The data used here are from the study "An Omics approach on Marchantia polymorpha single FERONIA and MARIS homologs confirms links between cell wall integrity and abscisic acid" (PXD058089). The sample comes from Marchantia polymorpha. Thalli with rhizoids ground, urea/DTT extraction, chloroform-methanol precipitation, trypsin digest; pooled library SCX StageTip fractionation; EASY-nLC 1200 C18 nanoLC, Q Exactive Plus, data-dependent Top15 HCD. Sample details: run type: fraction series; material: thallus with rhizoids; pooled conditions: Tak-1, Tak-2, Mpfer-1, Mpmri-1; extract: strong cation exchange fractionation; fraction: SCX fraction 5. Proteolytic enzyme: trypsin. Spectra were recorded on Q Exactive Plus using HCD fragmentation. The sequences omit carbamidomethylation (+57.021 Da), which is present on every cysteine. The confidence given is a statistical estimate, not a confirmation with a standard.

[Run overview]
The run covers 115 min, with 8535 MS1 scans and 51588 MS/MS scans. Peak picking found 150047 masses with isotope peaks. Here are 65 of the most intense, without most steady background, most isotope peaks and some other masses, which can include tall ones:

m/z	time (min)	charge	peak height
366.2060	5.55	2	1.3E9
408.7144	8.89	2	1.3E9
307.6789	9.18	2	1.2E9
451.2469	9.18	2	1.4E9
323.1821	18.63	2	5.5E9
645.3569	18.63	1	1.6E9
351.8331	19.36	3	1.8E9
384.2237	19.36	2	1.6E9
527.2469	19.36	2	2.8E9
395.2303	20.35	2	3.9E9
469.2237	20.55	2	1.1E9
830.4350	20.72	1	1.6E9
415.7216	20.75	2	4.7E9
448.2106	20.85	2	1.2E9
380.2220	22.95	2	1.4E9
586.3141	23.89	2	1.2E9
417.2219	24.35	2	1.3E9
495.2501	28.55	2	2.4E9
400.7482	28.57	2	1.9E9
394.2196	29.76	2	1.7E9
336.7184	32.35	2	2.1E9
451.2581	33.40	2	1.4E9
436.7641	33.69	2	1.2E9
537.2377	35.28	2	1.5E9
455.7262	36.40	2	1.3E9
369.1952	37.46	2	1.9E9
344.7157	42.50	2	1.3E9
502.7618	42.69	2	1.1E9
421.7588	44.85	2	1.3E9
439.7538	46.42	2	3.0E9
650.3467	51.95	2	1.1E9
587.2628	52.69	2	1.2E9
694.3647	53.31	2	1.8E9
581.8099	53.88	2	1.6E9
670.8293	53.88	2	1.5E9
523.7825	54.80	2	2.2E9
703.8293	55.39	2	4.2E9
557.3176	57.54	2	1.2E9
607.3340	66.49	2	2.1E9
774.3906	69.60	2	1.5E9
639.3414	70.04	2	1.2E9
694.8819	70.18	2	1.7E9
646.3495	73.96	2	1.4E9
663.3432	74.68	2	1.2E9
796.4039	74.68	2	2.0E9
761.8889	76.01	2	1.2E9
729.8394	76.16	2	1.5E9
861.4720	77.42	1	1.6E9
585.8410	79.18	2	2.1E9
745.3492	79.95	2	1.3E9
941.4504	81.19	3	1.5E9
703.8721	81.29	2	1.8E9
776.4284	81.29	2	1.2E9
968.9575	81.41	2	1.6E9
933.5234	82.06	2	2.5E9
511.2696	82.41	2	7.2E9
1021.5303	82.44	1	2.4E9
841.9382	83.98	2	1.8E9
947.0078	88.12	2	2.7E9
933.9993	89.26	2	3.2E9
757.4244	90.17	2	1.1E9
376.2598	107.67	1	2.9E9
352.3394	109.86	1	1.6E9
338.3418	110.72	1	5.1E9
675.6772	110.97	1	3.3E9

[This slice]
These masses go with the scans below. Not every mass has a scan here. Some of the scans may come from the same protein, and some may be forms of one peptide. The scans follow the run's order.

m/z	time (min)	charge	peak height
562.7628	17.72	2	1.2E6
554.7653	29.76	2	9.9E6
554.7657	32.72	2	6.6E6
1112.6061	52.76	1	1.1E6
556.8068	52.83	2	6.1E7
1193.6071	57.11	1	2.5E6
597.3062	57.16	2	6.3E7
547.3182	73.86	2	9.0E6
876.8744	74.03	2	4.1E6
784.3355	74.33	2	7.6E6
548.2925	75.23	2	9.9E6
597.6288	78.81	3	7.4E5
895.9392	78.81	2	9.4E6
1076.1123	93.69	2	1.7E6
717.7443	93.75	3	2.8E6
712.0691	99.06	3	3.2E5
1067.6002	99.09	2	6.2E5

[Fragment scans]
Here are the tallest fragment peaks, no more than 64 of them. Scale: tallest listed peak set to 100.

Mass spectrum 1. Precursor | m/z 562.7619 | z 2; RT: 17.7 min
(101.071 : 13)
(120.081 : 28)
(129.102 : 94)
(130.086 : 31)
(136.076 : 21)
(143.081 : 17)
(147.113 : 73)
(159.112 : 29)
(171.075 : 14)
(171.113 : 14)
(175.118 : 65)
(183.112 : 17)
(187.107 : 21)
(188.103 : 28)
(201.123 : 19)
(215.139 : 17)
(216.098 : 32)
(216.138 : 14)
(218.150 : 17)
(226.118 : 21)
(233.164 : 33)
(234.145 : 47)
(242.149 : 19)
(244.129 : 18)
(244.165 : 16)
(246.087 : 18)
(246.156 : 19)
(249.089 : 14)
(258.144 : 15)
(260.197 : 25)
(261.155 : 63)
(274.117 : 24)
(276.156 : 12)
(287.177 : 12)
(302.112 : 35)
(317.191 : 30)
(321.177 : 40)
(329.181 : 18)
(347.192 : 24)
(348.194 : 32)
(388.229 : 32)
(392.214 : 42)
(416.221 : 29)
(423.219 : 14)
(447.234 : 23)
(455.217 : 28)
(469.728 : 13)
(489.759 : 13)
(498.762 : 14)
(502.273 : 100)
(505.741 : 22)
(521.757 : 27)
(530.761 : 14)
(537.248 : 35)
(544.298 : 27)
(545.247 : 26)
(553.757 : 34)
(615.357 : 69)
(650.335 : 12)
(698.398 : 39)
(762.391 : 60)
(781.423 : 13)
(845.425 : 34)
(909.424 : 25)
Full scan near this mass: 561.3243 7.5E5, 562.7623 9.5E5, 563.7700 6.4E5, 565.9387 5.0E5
Fragment matches:
175.118 y1
188.103 a2
216.098 b2
246.156 y2
317.191 y3
388.229 y4
423.219 y8-CH4SO++
455.217 y8++
502.273 y5
505.741 y9++
530.761 precursor-CH4SO++
553.757 precursor-H2O++
615.357 y6
698.398 y7-CH4SO
762.391 y7
845.425 y8-CH4SO
909.424 y8
Interpretation: NTM(ox)M(ox)INAAAR
Conf.: confident, 99%
Protein: Lipoxygenase (AXG93_223s1240, A0A176W5H8)

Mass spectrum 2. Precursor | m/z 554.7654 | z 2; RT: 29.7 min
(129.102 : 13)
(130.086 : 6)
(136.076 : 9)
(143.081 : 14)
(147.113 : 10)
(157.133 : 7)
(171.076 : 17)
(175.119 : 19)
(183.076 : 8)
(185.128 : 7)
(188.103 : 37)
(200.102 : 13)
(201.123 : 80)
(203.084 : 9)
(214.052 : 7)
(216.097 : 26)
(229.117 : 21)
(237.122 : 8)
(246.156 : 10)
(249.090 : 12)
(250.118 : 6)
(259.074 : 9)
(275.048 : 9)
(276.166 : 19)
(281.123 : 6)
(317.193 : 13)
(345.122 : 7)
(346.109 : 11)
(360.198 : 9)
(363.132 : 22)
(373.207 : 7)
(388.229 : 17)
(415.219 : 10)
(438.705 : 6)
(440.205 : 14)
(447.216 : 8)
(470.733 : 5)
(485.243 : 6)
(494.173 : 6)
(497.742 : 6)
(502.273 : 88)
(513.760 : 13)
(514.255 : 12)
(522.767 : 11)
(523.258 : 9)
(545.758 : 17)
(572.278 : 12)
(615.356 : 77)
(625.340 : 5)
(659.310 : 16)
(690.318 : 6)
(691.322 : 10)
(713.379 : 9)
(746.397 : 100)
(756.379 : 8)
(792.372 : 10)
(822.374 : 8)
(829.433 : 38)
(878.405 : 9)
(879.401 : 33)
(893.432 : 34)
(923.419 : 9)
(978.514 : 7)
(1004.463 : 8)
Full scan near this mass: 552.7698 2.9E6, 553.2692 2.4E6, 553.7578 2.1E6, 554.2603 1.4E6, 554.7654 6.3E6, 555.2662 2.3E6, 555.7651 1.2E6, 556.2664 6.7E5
Relative to scan 1, this peptide measures about 15.99 Da lighter. Shared peaks include that scan's b2, y1, y2, y3, y4, y5 and y6. Shifted by that mass, divided by the ion's charge: that scan's y7 to 746.397, y8 to 893.432, y8++ to 447.216, y9++ to 497.742.
Fragment matches:
143.081 AA internal
175.119 y1
188.103 a2
216.097 b2
246.156 y2
249.090 TM(ox) internal
317.193 y3
345.122 b3-H2O
346.109 b3-NH3
363.132 b3
388.229 y4
415.219 y8-CH4SO++
438.705 y8-NH3++
447.216 y8++
485.243 y5-NH3
494.173 b4
497.742 y9++
502.273 y5
522.767 precursor-CH4SO++
545.758 precursor-H2O++
615.356 y6
746.397 y7
829.433 y8-CH4SO
893.432 y8
Interpretation: NTM(ox)MINAAAR
Conf.: confident, 99%
Protein: Lipoxygenase (AXG93_223s1240, A0A176W5H8)

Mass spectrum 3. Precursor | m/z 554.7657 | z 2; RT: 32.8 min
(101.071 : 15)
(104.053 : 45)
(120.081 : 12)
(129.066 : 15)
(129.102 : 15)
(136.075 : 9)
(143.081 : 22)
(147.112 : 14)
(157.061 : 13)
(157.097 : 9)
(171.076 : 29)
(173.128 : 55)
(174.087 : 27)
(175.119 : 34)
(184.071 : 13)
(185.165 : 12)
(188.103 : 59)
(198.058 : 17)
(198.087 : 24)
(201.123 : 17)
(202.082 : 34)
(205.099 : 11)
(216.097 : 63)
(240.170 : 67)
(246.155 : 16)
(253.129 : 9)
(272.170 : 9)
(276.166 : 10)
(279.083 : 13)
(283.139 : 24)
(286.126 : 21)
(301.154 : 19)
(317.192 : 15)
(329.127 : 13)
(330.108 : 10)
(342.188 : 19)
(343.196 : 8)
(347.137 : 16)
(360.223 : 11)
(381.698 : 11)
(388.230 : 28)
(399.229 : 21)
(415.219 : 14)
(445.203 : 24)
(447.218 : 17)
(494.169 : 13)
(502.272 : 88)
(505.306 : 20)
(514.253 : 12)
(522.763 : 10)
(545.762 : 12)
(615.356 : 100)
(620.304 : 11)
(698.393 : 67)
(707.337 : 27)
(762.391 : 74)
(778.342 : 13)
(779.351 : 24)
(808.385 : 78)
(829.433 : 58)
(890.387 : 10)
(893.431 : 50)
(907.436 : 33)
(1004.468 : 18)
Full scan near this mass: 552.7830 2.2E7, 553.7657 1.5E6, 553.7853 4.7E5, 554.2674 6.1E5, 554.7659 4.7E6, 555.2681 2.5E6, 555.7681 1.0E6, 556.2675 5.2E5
The same precursor as scan 2, but 3 min later. A modification may sit on another residue here, which would move the fragments between the two sites. Shared peaks include that scan's y1, y2, y3, y4, y5, y6, y8 and y8++.
Fragment matches:
104.053 immonium M
143.081 AA internal
175.119 y1
188.103 a2
198.087 b2-H2O
216.097 b2
246.155 y2
279.083 MM(ox) internal
317.192 y3
329.127 b3-H2O
330.108 b3-NH3
347.137 b3
381.698 y7++
388.230 y4
415.219 y8-CH4SO++
447.218 y8++
494.169 b4
502.272 y5
522.763 precursor-CH4SO++
545.762 precursor-H2O++
615.356 y6
698.393 y7-CH4SO
762.391 y7
829.433 y8-CH4SO
893.431 y8
Interpretation: NTMM(ox)INAAAR
Conf.: confident, 99%
Protein: Lipoxygenase (AXG93_223s1240, A0A176W5H8)

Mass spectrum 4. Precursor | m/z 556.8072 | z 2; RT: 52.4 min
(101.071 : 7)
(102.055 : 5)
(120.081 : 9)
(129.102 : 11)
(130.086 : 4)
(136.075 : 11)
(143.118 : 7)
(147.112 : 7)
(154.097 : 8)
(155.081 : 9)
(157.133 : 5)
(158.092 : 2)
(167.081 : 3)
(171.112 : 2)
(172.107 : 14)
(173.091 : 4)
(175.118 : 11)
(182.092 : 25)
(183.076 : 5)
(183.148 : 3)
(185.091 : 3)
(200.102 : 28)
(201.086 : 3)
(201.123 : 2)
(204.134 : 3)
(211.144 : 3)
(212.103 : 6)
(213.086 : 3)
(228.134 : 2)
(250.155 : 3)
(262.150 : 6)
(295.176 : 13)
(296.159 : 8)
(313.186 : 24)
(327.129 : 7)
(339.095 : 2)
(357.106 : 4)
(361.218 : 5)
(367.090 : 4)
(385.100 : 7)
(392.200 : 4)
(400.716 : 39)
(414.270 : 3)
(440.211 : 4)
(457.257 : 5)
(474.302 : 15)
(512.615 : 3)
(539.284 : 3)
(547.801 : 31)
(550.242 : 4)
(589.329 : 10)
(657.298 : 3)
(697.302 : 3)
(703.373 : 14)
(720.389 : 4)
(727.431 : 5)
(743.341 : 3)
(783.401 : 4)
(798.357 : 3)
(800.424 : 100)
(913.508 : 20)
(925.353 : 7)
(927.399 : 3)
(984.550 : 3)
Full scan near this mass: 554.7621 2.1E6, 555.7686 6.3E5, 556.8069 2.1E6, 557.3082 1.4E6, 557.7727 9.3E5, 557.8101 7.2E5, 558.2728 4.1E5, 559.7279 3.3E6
Fragment matches:
101.071 a1
158.092 y1-NH3
172.107 a2
175.118 y1
182.092 b2-H2O
183.076 b2-NH3
183.148 LP-CO internal
200.102 b2
211.144 LP internal
212.103 PN internal
262.150 y2
295.176 b3-H2O
296.159 b3-NH3
313.186 b3
327.129 PND internal
361.218 y3
392.200 y7-NH3++
400.716 y7++
440.211 LPND internal
457.257 y8++
474.302 y4
539.284 PNDLV internal
547.801 precursor-H2O++
589.329 y5
703.373 y6
783.401 y7-NH3
800.424 y7
913.508 y8
984.550 y9
Interpretation: QALPNDLVSR
Conf.: confident, 99%
Protein: Lipoxygenase (AXG93_223s1240, A0A176W5H8)

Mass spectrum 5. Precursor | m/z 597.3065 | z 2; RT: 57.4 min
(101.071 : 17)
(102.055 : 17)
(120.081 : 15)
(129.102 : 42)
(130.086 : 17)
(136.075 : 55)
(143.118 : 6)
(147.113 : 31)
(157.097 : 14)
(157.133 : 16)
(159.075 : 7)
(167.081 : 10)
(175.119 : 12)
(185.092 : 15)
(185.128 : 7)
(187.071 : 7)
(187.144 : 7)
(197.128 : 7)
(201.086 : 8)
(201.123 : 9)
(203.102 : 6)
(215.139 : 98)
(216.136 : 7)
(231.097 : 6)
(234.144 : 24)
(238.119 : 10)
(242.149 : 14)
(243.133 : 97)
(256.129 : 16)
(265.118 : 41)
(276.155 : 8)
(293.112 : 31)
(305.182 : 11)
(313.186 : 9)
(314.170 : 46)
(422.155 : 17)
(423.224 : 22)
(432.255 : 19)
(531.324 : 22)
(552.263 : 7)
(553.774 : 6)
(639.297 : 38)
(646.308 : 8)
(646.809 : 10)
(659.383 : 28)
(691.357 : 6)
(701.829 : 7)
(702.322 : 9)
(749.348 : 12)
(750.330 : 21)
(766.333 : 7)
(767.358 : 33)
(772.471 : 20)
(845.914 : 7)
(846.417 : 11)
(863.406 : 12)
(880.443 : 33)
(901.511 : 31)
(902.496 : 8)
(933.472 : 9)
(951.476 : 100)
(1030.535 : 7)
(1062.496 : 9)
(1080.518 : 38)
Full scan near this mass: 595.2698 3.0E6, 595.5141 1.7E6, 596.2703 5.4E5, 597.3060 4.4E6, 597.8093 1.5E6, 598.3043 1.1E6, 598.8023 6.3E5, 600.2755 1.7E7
Fragment matches:
101.071 immonium Q
102.055 immonium E
120.081 immonium F
129.102 y1-H2O
130.086 y1-NH3
147.113 y1
157.133 AL-CO internal
185.128 AL internal
201.086 EA internal
215.139 a2
242.149 LQ internal
243.133 b2
276.155 y2
313.186 ALQ internal
314.170 b3
423.224 y3
552.263 y4
639.297 y5
749.348 y6-H2O
750.330 y6-NH3
767.358 y6
863.406 y7-NH3
880.443 y7
933.472 y8-H2O
951.476 y8
1080.518 y9
Interpretation: IEALQSEFEK
Conf.: confident, 99%
Protein: Lipoxygenase (AXG93_223s1240, A0A176W5H8)

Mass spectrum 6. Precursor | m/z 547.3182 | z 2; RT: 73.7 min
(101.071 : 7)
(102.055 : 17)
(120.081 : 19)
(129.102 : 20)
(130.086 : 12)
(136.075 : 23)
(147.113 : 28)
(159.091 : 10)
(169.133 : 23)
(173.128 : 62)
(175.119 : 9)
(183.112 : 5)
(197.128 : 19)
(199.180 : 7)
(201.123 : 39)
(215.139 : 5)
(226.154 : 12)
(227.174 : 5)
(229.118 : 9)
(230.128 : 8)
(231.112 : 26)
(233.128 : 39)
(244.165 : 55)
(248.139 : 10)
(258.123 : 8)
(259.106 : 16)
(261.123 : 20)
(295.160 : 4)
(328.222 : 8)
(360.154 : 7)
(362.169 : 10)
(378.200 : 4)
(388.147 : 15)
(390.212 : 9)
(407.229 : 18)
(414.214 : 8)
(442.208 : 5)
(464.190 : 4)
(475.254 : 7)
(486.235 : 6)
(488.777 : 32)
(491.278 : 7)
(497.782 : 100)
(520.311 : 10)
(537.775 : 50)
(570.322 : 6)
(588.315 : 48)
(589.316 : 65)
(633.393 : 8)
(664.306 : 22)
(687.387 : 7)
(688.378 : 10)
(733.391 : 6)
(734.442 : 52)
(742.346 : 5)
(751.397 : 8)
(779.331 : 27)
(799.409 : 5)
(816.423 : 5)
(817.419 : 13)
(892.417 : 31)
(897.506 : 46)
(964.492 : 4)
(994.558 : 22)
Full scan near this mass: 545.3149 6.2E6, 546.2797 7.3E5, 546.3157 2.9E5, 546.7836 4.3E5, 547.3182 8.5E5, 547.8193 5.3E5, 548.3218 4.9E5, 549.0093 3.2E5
Fragment matches:
129.102 y1-H2O
130.086 y1-NH3
136.075 immonium Y
147.113 y1
169.133 a2
197.128 b2
226.154 y2-H2O
244.165 y2
328.222 TLL internal
362.169 PYT internal
378.200 YTL internal
407.229 y3
475.254 PYTL internal
488.777 y8-H2O++
497.782 y8++
520.311 y4
633.393 y5
734.442 y6
751.397 PYTLLY internal
897.506 y7
994.558 y8
Interpretation: VPYTLLYPK
Conf.: confident, 99%
Protein: Lipoxygenase (AXG93_223s1240, A0A176W5H8)

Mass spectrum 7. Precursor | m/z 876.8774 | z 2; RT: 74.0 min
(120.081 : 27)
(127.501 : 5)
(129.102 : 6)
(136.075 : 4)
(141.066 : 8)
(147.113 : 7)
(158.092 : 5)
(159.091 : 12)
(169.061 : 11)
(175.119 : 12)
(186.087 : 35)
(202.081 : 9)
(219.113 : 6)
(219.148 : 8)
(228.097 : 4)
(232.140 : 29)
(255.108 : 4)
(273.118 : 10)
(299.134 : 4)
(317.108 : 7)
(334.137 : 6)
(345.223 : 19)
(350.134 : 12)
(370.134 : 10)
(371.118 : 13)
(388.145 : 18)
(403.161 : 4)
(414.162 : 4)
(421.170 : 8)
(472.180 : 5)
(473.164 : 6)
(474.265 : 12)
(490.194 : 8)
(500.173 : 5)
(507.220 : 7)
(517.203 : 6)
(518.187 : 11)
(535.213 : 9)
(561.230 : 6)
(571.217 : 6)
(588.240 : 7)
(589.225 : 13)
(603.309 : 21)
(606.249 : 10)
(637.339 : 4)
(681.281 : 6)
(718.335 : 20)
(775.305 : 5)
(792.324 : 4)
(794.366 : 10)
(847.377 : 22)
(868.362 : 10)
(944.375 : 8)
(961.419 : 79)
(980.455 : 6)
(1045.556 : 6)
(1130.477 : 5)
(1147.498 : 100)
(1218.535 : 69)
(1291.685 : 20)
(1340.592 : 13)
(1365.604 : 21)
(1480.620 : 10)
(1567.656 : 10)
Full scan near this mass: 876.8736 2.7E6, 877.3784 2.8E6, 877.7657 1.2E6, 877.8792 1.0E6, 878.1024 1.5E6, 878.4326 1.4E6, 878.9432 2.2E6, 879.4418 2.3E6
Fragment matches:
120.081 immonium F
158.092 a2
159.091 immonium W
169.061 b2-NH3
175.119 y1
186.087 b2
202.081 NS internal
219.113 FA internal
232.140 y2
255.108 b3-H2O
273.118 b3
317.108 NSD internal
334.137 DFA internal
345.223 y3
350.134 SDF internal
370.134 b4-H2O
371.118 b4-NH3
388.145 b4
421.170 SDFA internal
474.265 y4
507.220 a5
517.203 b5-H2O
518.187 b5-NH3
535.213 b5
588.240 b6-H2O
589.225 b6-NH3
603.309 y5
606.249 b6
718.335 y6
775.305 b7-NH3
792.324 b7
847.377 y7
868.362 precursor-NH3++
961.419 y8
1130.477 y9-NH3
1147.498 y9
1218.535 y10
1365.604 y11
1480.620 y12
1567.656 y13
Interpretation: ANSDFAWNEDEELGR
Conf.: confident, 98%
Protein: Lipoxygenase (AXG93_223s1240, A0A176W5H8)

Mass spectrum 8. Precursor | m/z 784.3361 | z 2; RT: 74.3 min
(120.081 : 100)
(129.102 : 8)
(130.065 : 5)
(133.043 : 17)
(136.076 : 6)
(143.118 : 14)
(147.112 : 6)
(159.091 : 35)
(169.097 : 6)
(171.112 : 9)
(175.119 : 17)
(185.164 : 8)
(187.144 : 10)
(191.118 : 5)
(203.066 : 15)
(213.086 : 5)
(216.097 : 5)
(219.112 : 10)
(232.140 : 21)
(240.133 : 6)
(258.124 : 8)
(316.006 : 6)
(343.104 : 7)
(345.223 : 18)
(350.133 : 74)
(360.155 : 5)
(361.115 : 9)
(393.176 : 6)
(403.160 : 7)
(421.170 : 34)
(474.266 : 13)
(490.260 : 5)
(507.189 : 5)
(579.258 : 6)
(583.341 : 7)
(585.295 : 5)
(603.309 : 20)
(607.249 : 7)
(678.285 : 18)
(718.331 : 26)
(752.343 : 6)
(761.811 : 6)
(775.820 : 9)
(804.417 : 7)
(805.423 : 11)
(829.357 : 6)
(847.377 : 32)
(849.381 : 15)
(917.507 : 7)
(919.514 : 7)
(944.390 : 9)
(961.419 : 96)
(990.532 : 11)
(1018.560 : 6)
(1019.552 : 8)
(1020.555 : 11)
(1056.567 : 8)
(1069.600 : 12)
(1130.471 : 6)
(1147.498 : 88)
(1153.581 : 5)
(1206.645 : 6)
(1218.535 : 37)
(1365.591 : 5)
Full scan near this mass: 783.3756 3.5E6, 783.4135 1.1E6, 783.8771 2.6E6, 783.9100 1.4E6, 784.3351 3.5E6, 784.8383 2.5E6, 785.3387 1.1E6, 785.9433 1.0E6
Against scan 7, the neutral mass is about 185.08 Da lighter. The peaks in common include scan 7's y4, y5, y6, y7, y8, y9, y10 and y11. Shifted by that mass: that scan's b4 to 203.066 (b2 here), b5 to 350.133 (b3 here), b6 to 421.170 (b4 here), b7 to 607.249 (b5 here).
Fragment matches:
120.081 immonium F
143.118 LG-CO internal
159.091 immonium W
171.112 LG internal
175.119 y1
191.118 FA-CO internal
203.066 b2
219.112 FA internal
232.140 y2
258.124 AW internal
345.223 y3
350.133 b3
393.176 a4
403.160 b4-H2O
421.170 b4
474.266 y4
579.258 a5
585.295 y5-H2O
603.309 y5
607.249 b5
718.331 y6
775.820 precursor-NH3++
847.377 y7
944.390 y8-NH3
961.419 y8
1130.471 y9-NH3
1147.498 y9
1218.535 y10
1365.591 y11
Interpretation: SDFAWNEDEELGR
Conf.: confident, 99%
Protein: Lipoxygenase (AXG93_223s1240, A0A176W5H8)
Likely co-fragmented peptide: EACWTISNITAGNK, 2+, precursor 782.88. Ions: y1 147.112, b3 361.115, y5 490.260, y8 804.417, y9 917.507

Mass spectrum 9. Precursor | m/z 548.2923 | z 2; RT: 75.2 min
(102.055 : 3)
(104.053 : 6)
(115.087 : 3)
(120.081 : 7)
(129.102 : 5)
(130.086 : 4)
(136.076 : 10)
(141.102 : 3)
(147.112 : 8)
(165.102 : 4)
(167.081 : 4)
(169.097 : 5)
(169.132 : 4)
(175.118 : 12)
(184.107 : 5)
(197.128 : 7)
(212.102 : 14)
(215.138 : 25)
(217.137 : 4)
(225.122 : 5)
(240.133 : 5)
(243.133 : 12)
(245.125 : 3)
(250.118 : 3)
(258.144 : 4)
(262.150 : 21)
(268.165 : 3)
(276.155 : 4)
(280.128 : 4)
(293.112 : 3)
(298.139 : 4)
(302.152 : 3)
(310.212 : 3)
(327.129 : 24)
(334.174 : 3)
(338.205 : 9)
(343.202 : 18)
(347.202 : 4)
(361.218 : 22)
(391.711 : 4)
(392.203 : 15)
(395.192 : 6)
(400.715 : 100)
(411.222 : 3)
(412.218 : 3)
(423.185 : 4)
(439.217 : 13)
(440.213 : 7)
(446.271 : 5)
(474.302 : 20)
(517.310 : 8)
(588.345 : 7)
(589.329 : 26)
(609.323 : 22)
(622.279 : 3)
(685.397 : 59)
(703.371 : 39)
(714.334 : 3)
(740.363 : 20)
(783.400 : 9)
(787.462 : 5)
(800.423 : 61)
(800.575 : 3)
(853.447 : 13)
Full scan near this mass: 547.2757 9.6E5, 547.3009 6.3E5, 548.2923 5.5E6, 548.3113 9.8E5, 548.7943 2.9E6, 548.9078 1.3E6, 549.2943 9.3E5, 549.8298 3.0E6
Against scan 4, this peptide measures about 17.03 Da lighter. Recurring here: scan 4's y1, y2, y3, y4, y5, y6, y7 and y7++.
Fragment matches:
175.118 y1
184.107 PN-CO internal
212.102 PN internal
245.125 y2-NH3
262.150 y2
268.165 a3
327.129 PND internal
361.218 y3
391.711 y7-H2O++
392.203 y7-NH3++
400.715 y7++
440.213 LPND internal
474.302 y4
589.329 y5
622.279 b6
703.371 y6
783.400 y7-NH3
800.423 y7
Interpretation: (pyro)-QALPNDLVSR
Conf.: confident, 98%
Protein: Lipoxygenase (AXG93_223s1240, A0A176W5H8)
Likely co-fragmented peptide: ELLMGIYEK, 2+, precursor 548.29. Ions: y1 147.112, b2 243.133, y2 276.155, y3 439.217, y5 609.323, y6 740.363, y7 853.447

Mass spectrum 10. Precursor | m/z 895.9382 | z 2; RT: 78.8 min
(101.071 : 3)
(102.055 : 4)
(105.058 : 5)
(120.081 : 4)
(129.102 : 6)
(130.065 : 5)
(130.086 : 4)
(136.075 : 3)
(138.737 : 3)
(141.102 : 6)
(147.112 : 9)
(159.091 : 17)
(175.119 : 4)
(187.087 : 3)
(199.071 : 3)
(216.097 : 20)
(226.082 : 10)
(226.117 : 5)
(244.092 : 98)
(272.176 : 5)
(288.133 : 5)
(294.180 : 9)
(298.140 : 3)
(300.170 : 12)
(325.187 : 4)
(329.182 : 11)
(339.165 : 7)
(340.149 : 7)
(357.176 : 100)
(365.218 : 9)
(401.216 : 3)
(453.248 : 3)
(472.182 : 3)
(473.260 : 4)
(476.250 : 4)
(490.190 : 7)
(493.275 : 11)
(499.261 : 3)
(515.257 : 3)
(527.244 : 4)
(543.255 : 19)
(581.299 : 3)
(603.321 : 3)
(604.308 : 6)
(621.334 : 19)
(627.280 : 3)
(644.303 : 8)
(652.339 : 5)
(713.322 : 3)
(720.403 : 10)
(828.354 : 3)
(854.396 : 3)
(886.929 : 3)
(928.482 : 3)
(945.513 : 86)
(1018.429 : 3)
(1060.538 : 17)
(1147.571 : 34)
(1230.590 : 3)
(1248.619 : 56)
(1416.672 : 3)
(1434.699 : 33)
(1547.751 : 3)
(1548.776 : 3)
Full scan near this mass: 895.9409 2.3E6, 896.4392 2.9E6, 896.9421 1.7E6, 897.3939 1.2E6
Fragment matches:
101.071 immonium Q
102.055 immonium E
120.081 immonium F
129.102 y1-H2O
130.086 y1-NH3
147.112 y1
159.091 immonium W
216.097 a2
226.082 b2-H2O
226.117 PQ internal
244.092 b2
272.176 LW-CO internal
288.133 WT internal
294.180 y2
300.170 LW internal
325.187 PQV internal
329.182 a3
339.165 b3-H2O
340.149 b3-NH3
357.176 b3
365.218 y3
401.216 LWT internal
453.248 PQVQ internal
473.260 y8++
476.250 y4-NH3
490.190 WTSD internal
493.275 y4
515.257 a4
543.255 b4
581.299 PQVQQ internal
604.308 y5-NH3
621.334 y5
627.280 b5-NH3
644.303 b5
652.339 PQVQQA internal
713.322 b6-H2O
720.403 y6
828.354 b7-H2O
886.929 precursor-H2O++
928.482 y8-NH3
945.513 y8
1060.538 y9
1147.571 y10
1248.619 y11
1434.699 y12
Interpretation: NELWTSDPQVQQAFK
Conf.: confident, 99%
Protein: Lipoxygenase (AXG93_223s1240, A0A176W5H8)

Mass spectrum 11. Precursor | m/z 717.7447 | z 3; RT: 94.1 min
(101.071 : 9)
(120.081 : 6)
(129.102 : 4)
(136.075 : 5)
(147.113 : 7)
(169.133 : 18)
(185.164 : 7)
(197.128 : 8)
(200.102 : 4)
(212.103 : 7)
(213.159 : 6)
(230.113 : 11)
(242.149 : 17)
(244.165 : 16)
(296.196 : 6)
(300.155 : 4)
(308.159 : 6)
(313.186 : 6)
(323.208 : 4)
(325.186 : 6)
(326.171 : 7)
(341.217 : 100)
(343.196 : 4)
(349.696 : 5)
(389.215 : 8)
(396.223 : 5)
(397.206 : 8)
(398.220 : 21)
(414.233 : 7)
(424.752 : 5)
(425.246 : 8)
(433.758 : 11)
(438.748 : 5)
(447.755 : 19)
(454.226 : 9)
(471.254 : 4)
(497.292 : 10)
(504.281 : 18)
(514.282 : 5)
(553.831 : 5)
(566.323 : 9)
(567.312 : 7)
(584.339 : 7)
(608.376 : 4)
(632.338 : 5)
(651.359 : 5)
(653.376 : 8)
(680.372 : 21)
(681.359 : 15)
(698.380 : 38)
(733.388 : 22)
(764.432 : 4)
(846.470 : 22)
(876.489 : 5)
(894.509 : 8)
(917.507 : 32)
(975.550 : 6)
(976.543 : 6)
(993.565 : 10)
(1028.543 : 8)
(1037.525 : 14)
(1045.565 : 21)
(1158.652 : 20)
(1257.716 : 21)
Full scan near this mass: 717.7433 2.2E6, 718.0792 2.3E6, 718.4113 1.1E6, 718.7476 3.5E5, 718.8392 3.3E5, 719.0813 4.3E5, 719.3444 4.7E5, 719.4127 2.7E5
Fragment matches:
101.071 a1
129.102 y1-H2O
136.075 immonium Y
147.113 y1
169.133 PV-CO internal
185.164 VI-CO internal
197.128 PV internal
200.102 QA internal
212.103 b2-H2O
213.159 VI internal
230.113 b2
242.149 IQ internal
244.165 y2
296.196 PVV internal
308.159 y5-NH3++
313.186 IQA internal
323.208 y3-H2O
325.186 b3-H2O
326.171 b3-NH3
341.217 y3
343.196 b3
396.223 b4-H2O
397.206 b4-NH3
414.233 b4
454.226 b5-NH3
471.254 b5
504.281 y4
514.282 y9-H2O++
566.323 b6-H2O
567.312 b6-NH3
584.339 b6
608.376 PVVIQA internal
632.338 y5
680.372 b7-H2O
681.359 b7-NH3
698.380 b7
733.388 y6
846.470 y7
876.489 b9-H2O
894.509 b9
917.507 y8
976.543 b10-NH3
993.565 b10
1028.543 y9-NH3
1045.565 y9
1158.652 y10
1257.716 y11
Interpretation: QTLAGLNPVVIQALTQYPPK
Conf.: confident, 99%
Protein: Lipoxygenase (AXG93_223s1240, A0A176W5H8)

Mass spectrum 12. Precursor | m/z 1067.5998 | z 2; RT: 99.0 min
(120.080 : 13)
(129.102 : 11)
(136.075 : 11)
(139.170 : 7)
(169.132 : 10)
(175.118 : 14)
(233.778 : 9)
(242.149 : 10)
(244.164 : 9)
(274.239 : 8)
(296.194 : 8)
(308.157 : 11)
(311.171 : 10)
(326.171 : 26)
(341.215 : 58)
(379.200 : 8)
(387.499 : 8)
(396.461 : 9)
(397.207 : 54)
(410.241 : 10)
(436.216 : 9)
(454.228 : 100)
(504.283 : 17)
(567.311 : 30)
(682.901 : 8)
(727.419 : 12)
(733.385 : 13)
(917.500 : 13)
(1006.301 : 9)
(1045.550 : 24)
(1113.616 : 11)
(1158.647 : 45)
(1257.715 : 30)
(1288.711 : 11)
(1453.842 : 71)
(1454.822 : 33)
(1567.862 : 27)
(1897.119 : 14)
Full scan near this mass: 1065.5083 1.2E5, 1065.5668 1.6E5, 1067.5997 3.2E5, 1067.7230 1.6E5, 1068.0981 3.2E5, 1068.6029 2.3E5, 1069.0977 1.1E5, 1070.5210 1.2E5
Against scan 11, this peptide measures about 17.03 Da lighter. Shared peaks include that scan's y2, y3, y4, y6, y8, y9, y10 and y11. Moved by the same mass: that scan's b3 to 326.171, b4 to 397.207, b5 to 454.228, b6 to 567.311.
Fragment matches:
129.102 y1-H2O
136.075 immonium Y
242.149 IQ internal
244.164 y2
296.194 PVV internal
308.157 b3-H2O
311.171 NPV internal
326.171 b3
341.215 y3
379.200 b4-H2O
397.207 b4
410.241 NPVV internal
436.216 b5-H2O
454.228 b5
504.283 y4
567.311 b6
727.419 y13++
733.385 y6
917.500 y8
1045.550 y9
1158.647 y10
1257.715 y11
1288.711 b13
1453.842 y13
1567.862 y14
Interpretation: (pyro)-QTLAGLNPVVIQALTQYPPK
Conf.: confident, 99%
Protein: Lipoxygenase (AXG93_223s1240, A0A176W5H8)

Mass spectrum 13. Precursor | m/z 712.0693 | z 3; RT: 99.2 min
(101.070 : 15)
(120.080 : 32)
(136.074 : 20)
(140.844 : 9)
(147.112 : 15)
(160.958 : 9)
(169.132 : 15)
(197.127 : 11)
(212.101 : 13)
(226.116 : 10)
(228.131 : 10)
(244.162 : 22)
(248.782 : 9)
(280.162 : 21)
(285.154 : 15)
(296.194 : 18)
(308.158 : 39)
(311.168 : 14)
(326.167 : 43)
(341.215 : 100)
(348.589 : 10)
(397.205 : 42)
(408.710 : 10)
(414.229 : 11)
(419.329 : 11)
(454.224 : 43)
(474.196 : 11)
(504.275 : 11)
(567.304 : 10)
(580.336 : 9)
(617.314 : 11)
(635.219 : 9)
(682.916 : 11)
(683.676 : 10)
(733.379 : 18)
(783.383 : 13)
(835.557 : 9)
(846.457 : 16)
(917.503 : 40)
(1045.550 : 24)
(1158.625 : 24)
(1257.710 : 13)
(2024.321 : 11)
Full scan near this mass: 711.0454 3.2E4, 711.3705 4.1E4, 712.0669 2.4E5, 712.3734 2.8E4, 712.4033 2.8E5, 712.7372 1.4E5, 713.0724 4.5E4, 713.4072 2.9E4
Same neutral mass as scan 12, at another charge and at about the same time. Shared peaks include that scan's y2, y3, y4, y6, y8, y9, y10 and y11.
Fragment matches:
101.070 immonium Q
136.074 immonium Y
147.112 y1
169.132 PV-CO internal
197.127 PV internal
212.101 NP internal
228.131 LN internal
244.162 y2
285.154 GLN internal
296.194 PVV internal
308.158 b3-H2O
311.168 NPV internal
326.167 b3
341.215 y3
397.205 b4
414.229 QALT internal
454.224 b5
504.275 y4
567.304 b6
733.379 y6
846.457 y7
917.503 y8
1045.550 y9
1158.625 y10
1257.710 y11
Interpretation: (pyro)-QTLAGLNPVVIQALTQYPPK
Conf.: confident, 99%
Protein: Lipoxygenase (AXG93_223s1240, A0A176W5H8)

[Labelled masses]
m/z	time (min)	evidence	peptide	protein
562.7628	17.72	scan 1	NTM(ox)M(ox)INAAAR	Lipoxygenase (A0A176W5H8)
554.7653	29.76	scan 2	NTM(ox)MINAAAR	Lipoxygenase (A0A176W5H8)
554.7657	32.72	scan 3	NTMM(ox)INAAAR	Lipoxygenase (A0A176W5H8)
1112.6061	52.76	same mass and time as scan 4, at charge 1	QALPNDLVSR	Lipoxygenase (A0A176W5H8)
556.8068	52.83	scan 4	QALPNDLVSR	Lipoxygenase (A0A176W5H8)
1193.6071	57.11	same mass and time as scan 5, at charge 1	IEALQSEFEK	Lipoxygenase (A0A176W5H8)
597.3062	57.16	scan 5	IEALQSEFEK	Lipoxygenase (A0A176W5H8)
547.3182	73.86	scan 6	VPYTLLYPK	Lipoxygenase (A0A176W5H8)
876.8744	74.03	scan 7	ANSDFAWNEDEELGR	Lipoxygenase (A0A176W5H8)
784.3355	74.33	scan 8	SDFAWNEDEELGR	Lipoxygenase (A0A176W5H8)
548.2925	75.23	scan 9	(pyro)-QALPNDLVSR	Lipoxygenase (A0A176W5H8)
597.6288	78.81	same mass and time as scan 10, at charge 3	NELWTSDPQVQQAFK	Lipoxygenase (A0A176W5H8)
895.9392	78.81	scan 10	NELWTSDPQVQQAFK	Lipoxygenase (A0A176W5H8)
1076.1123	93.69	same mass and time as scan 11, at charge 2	QTLAGLNPVVIQALTQYPPK	Lipoxygenase (A0A176W5H8)
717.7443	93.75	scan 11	QTLAGLNPVVIQALTQYPPK	Lipoxygenase (A0A176W5H8)
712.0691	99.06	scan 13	(pyro)-QTLAGLNPVVIQALTQYPPK	Lipoxygenase (A0A176W5H8)
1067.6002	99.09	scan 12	(pyro)-QTLAGLNPVVIQALTQYPPK	Lipoxygenase (A0A176W5H8)

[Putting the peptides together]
- Scans 1, 2, 3, 4, 5, 6, 7, 8, 9, 10, 11, 12 and 13: 8 peptides of Lipoxygenase (AXG93_223s1240, A0A176W5H8). These scans cover residues 462-496, 663-672, 709-718, 896-910, 916-925 and 941-949 of its 965 residues.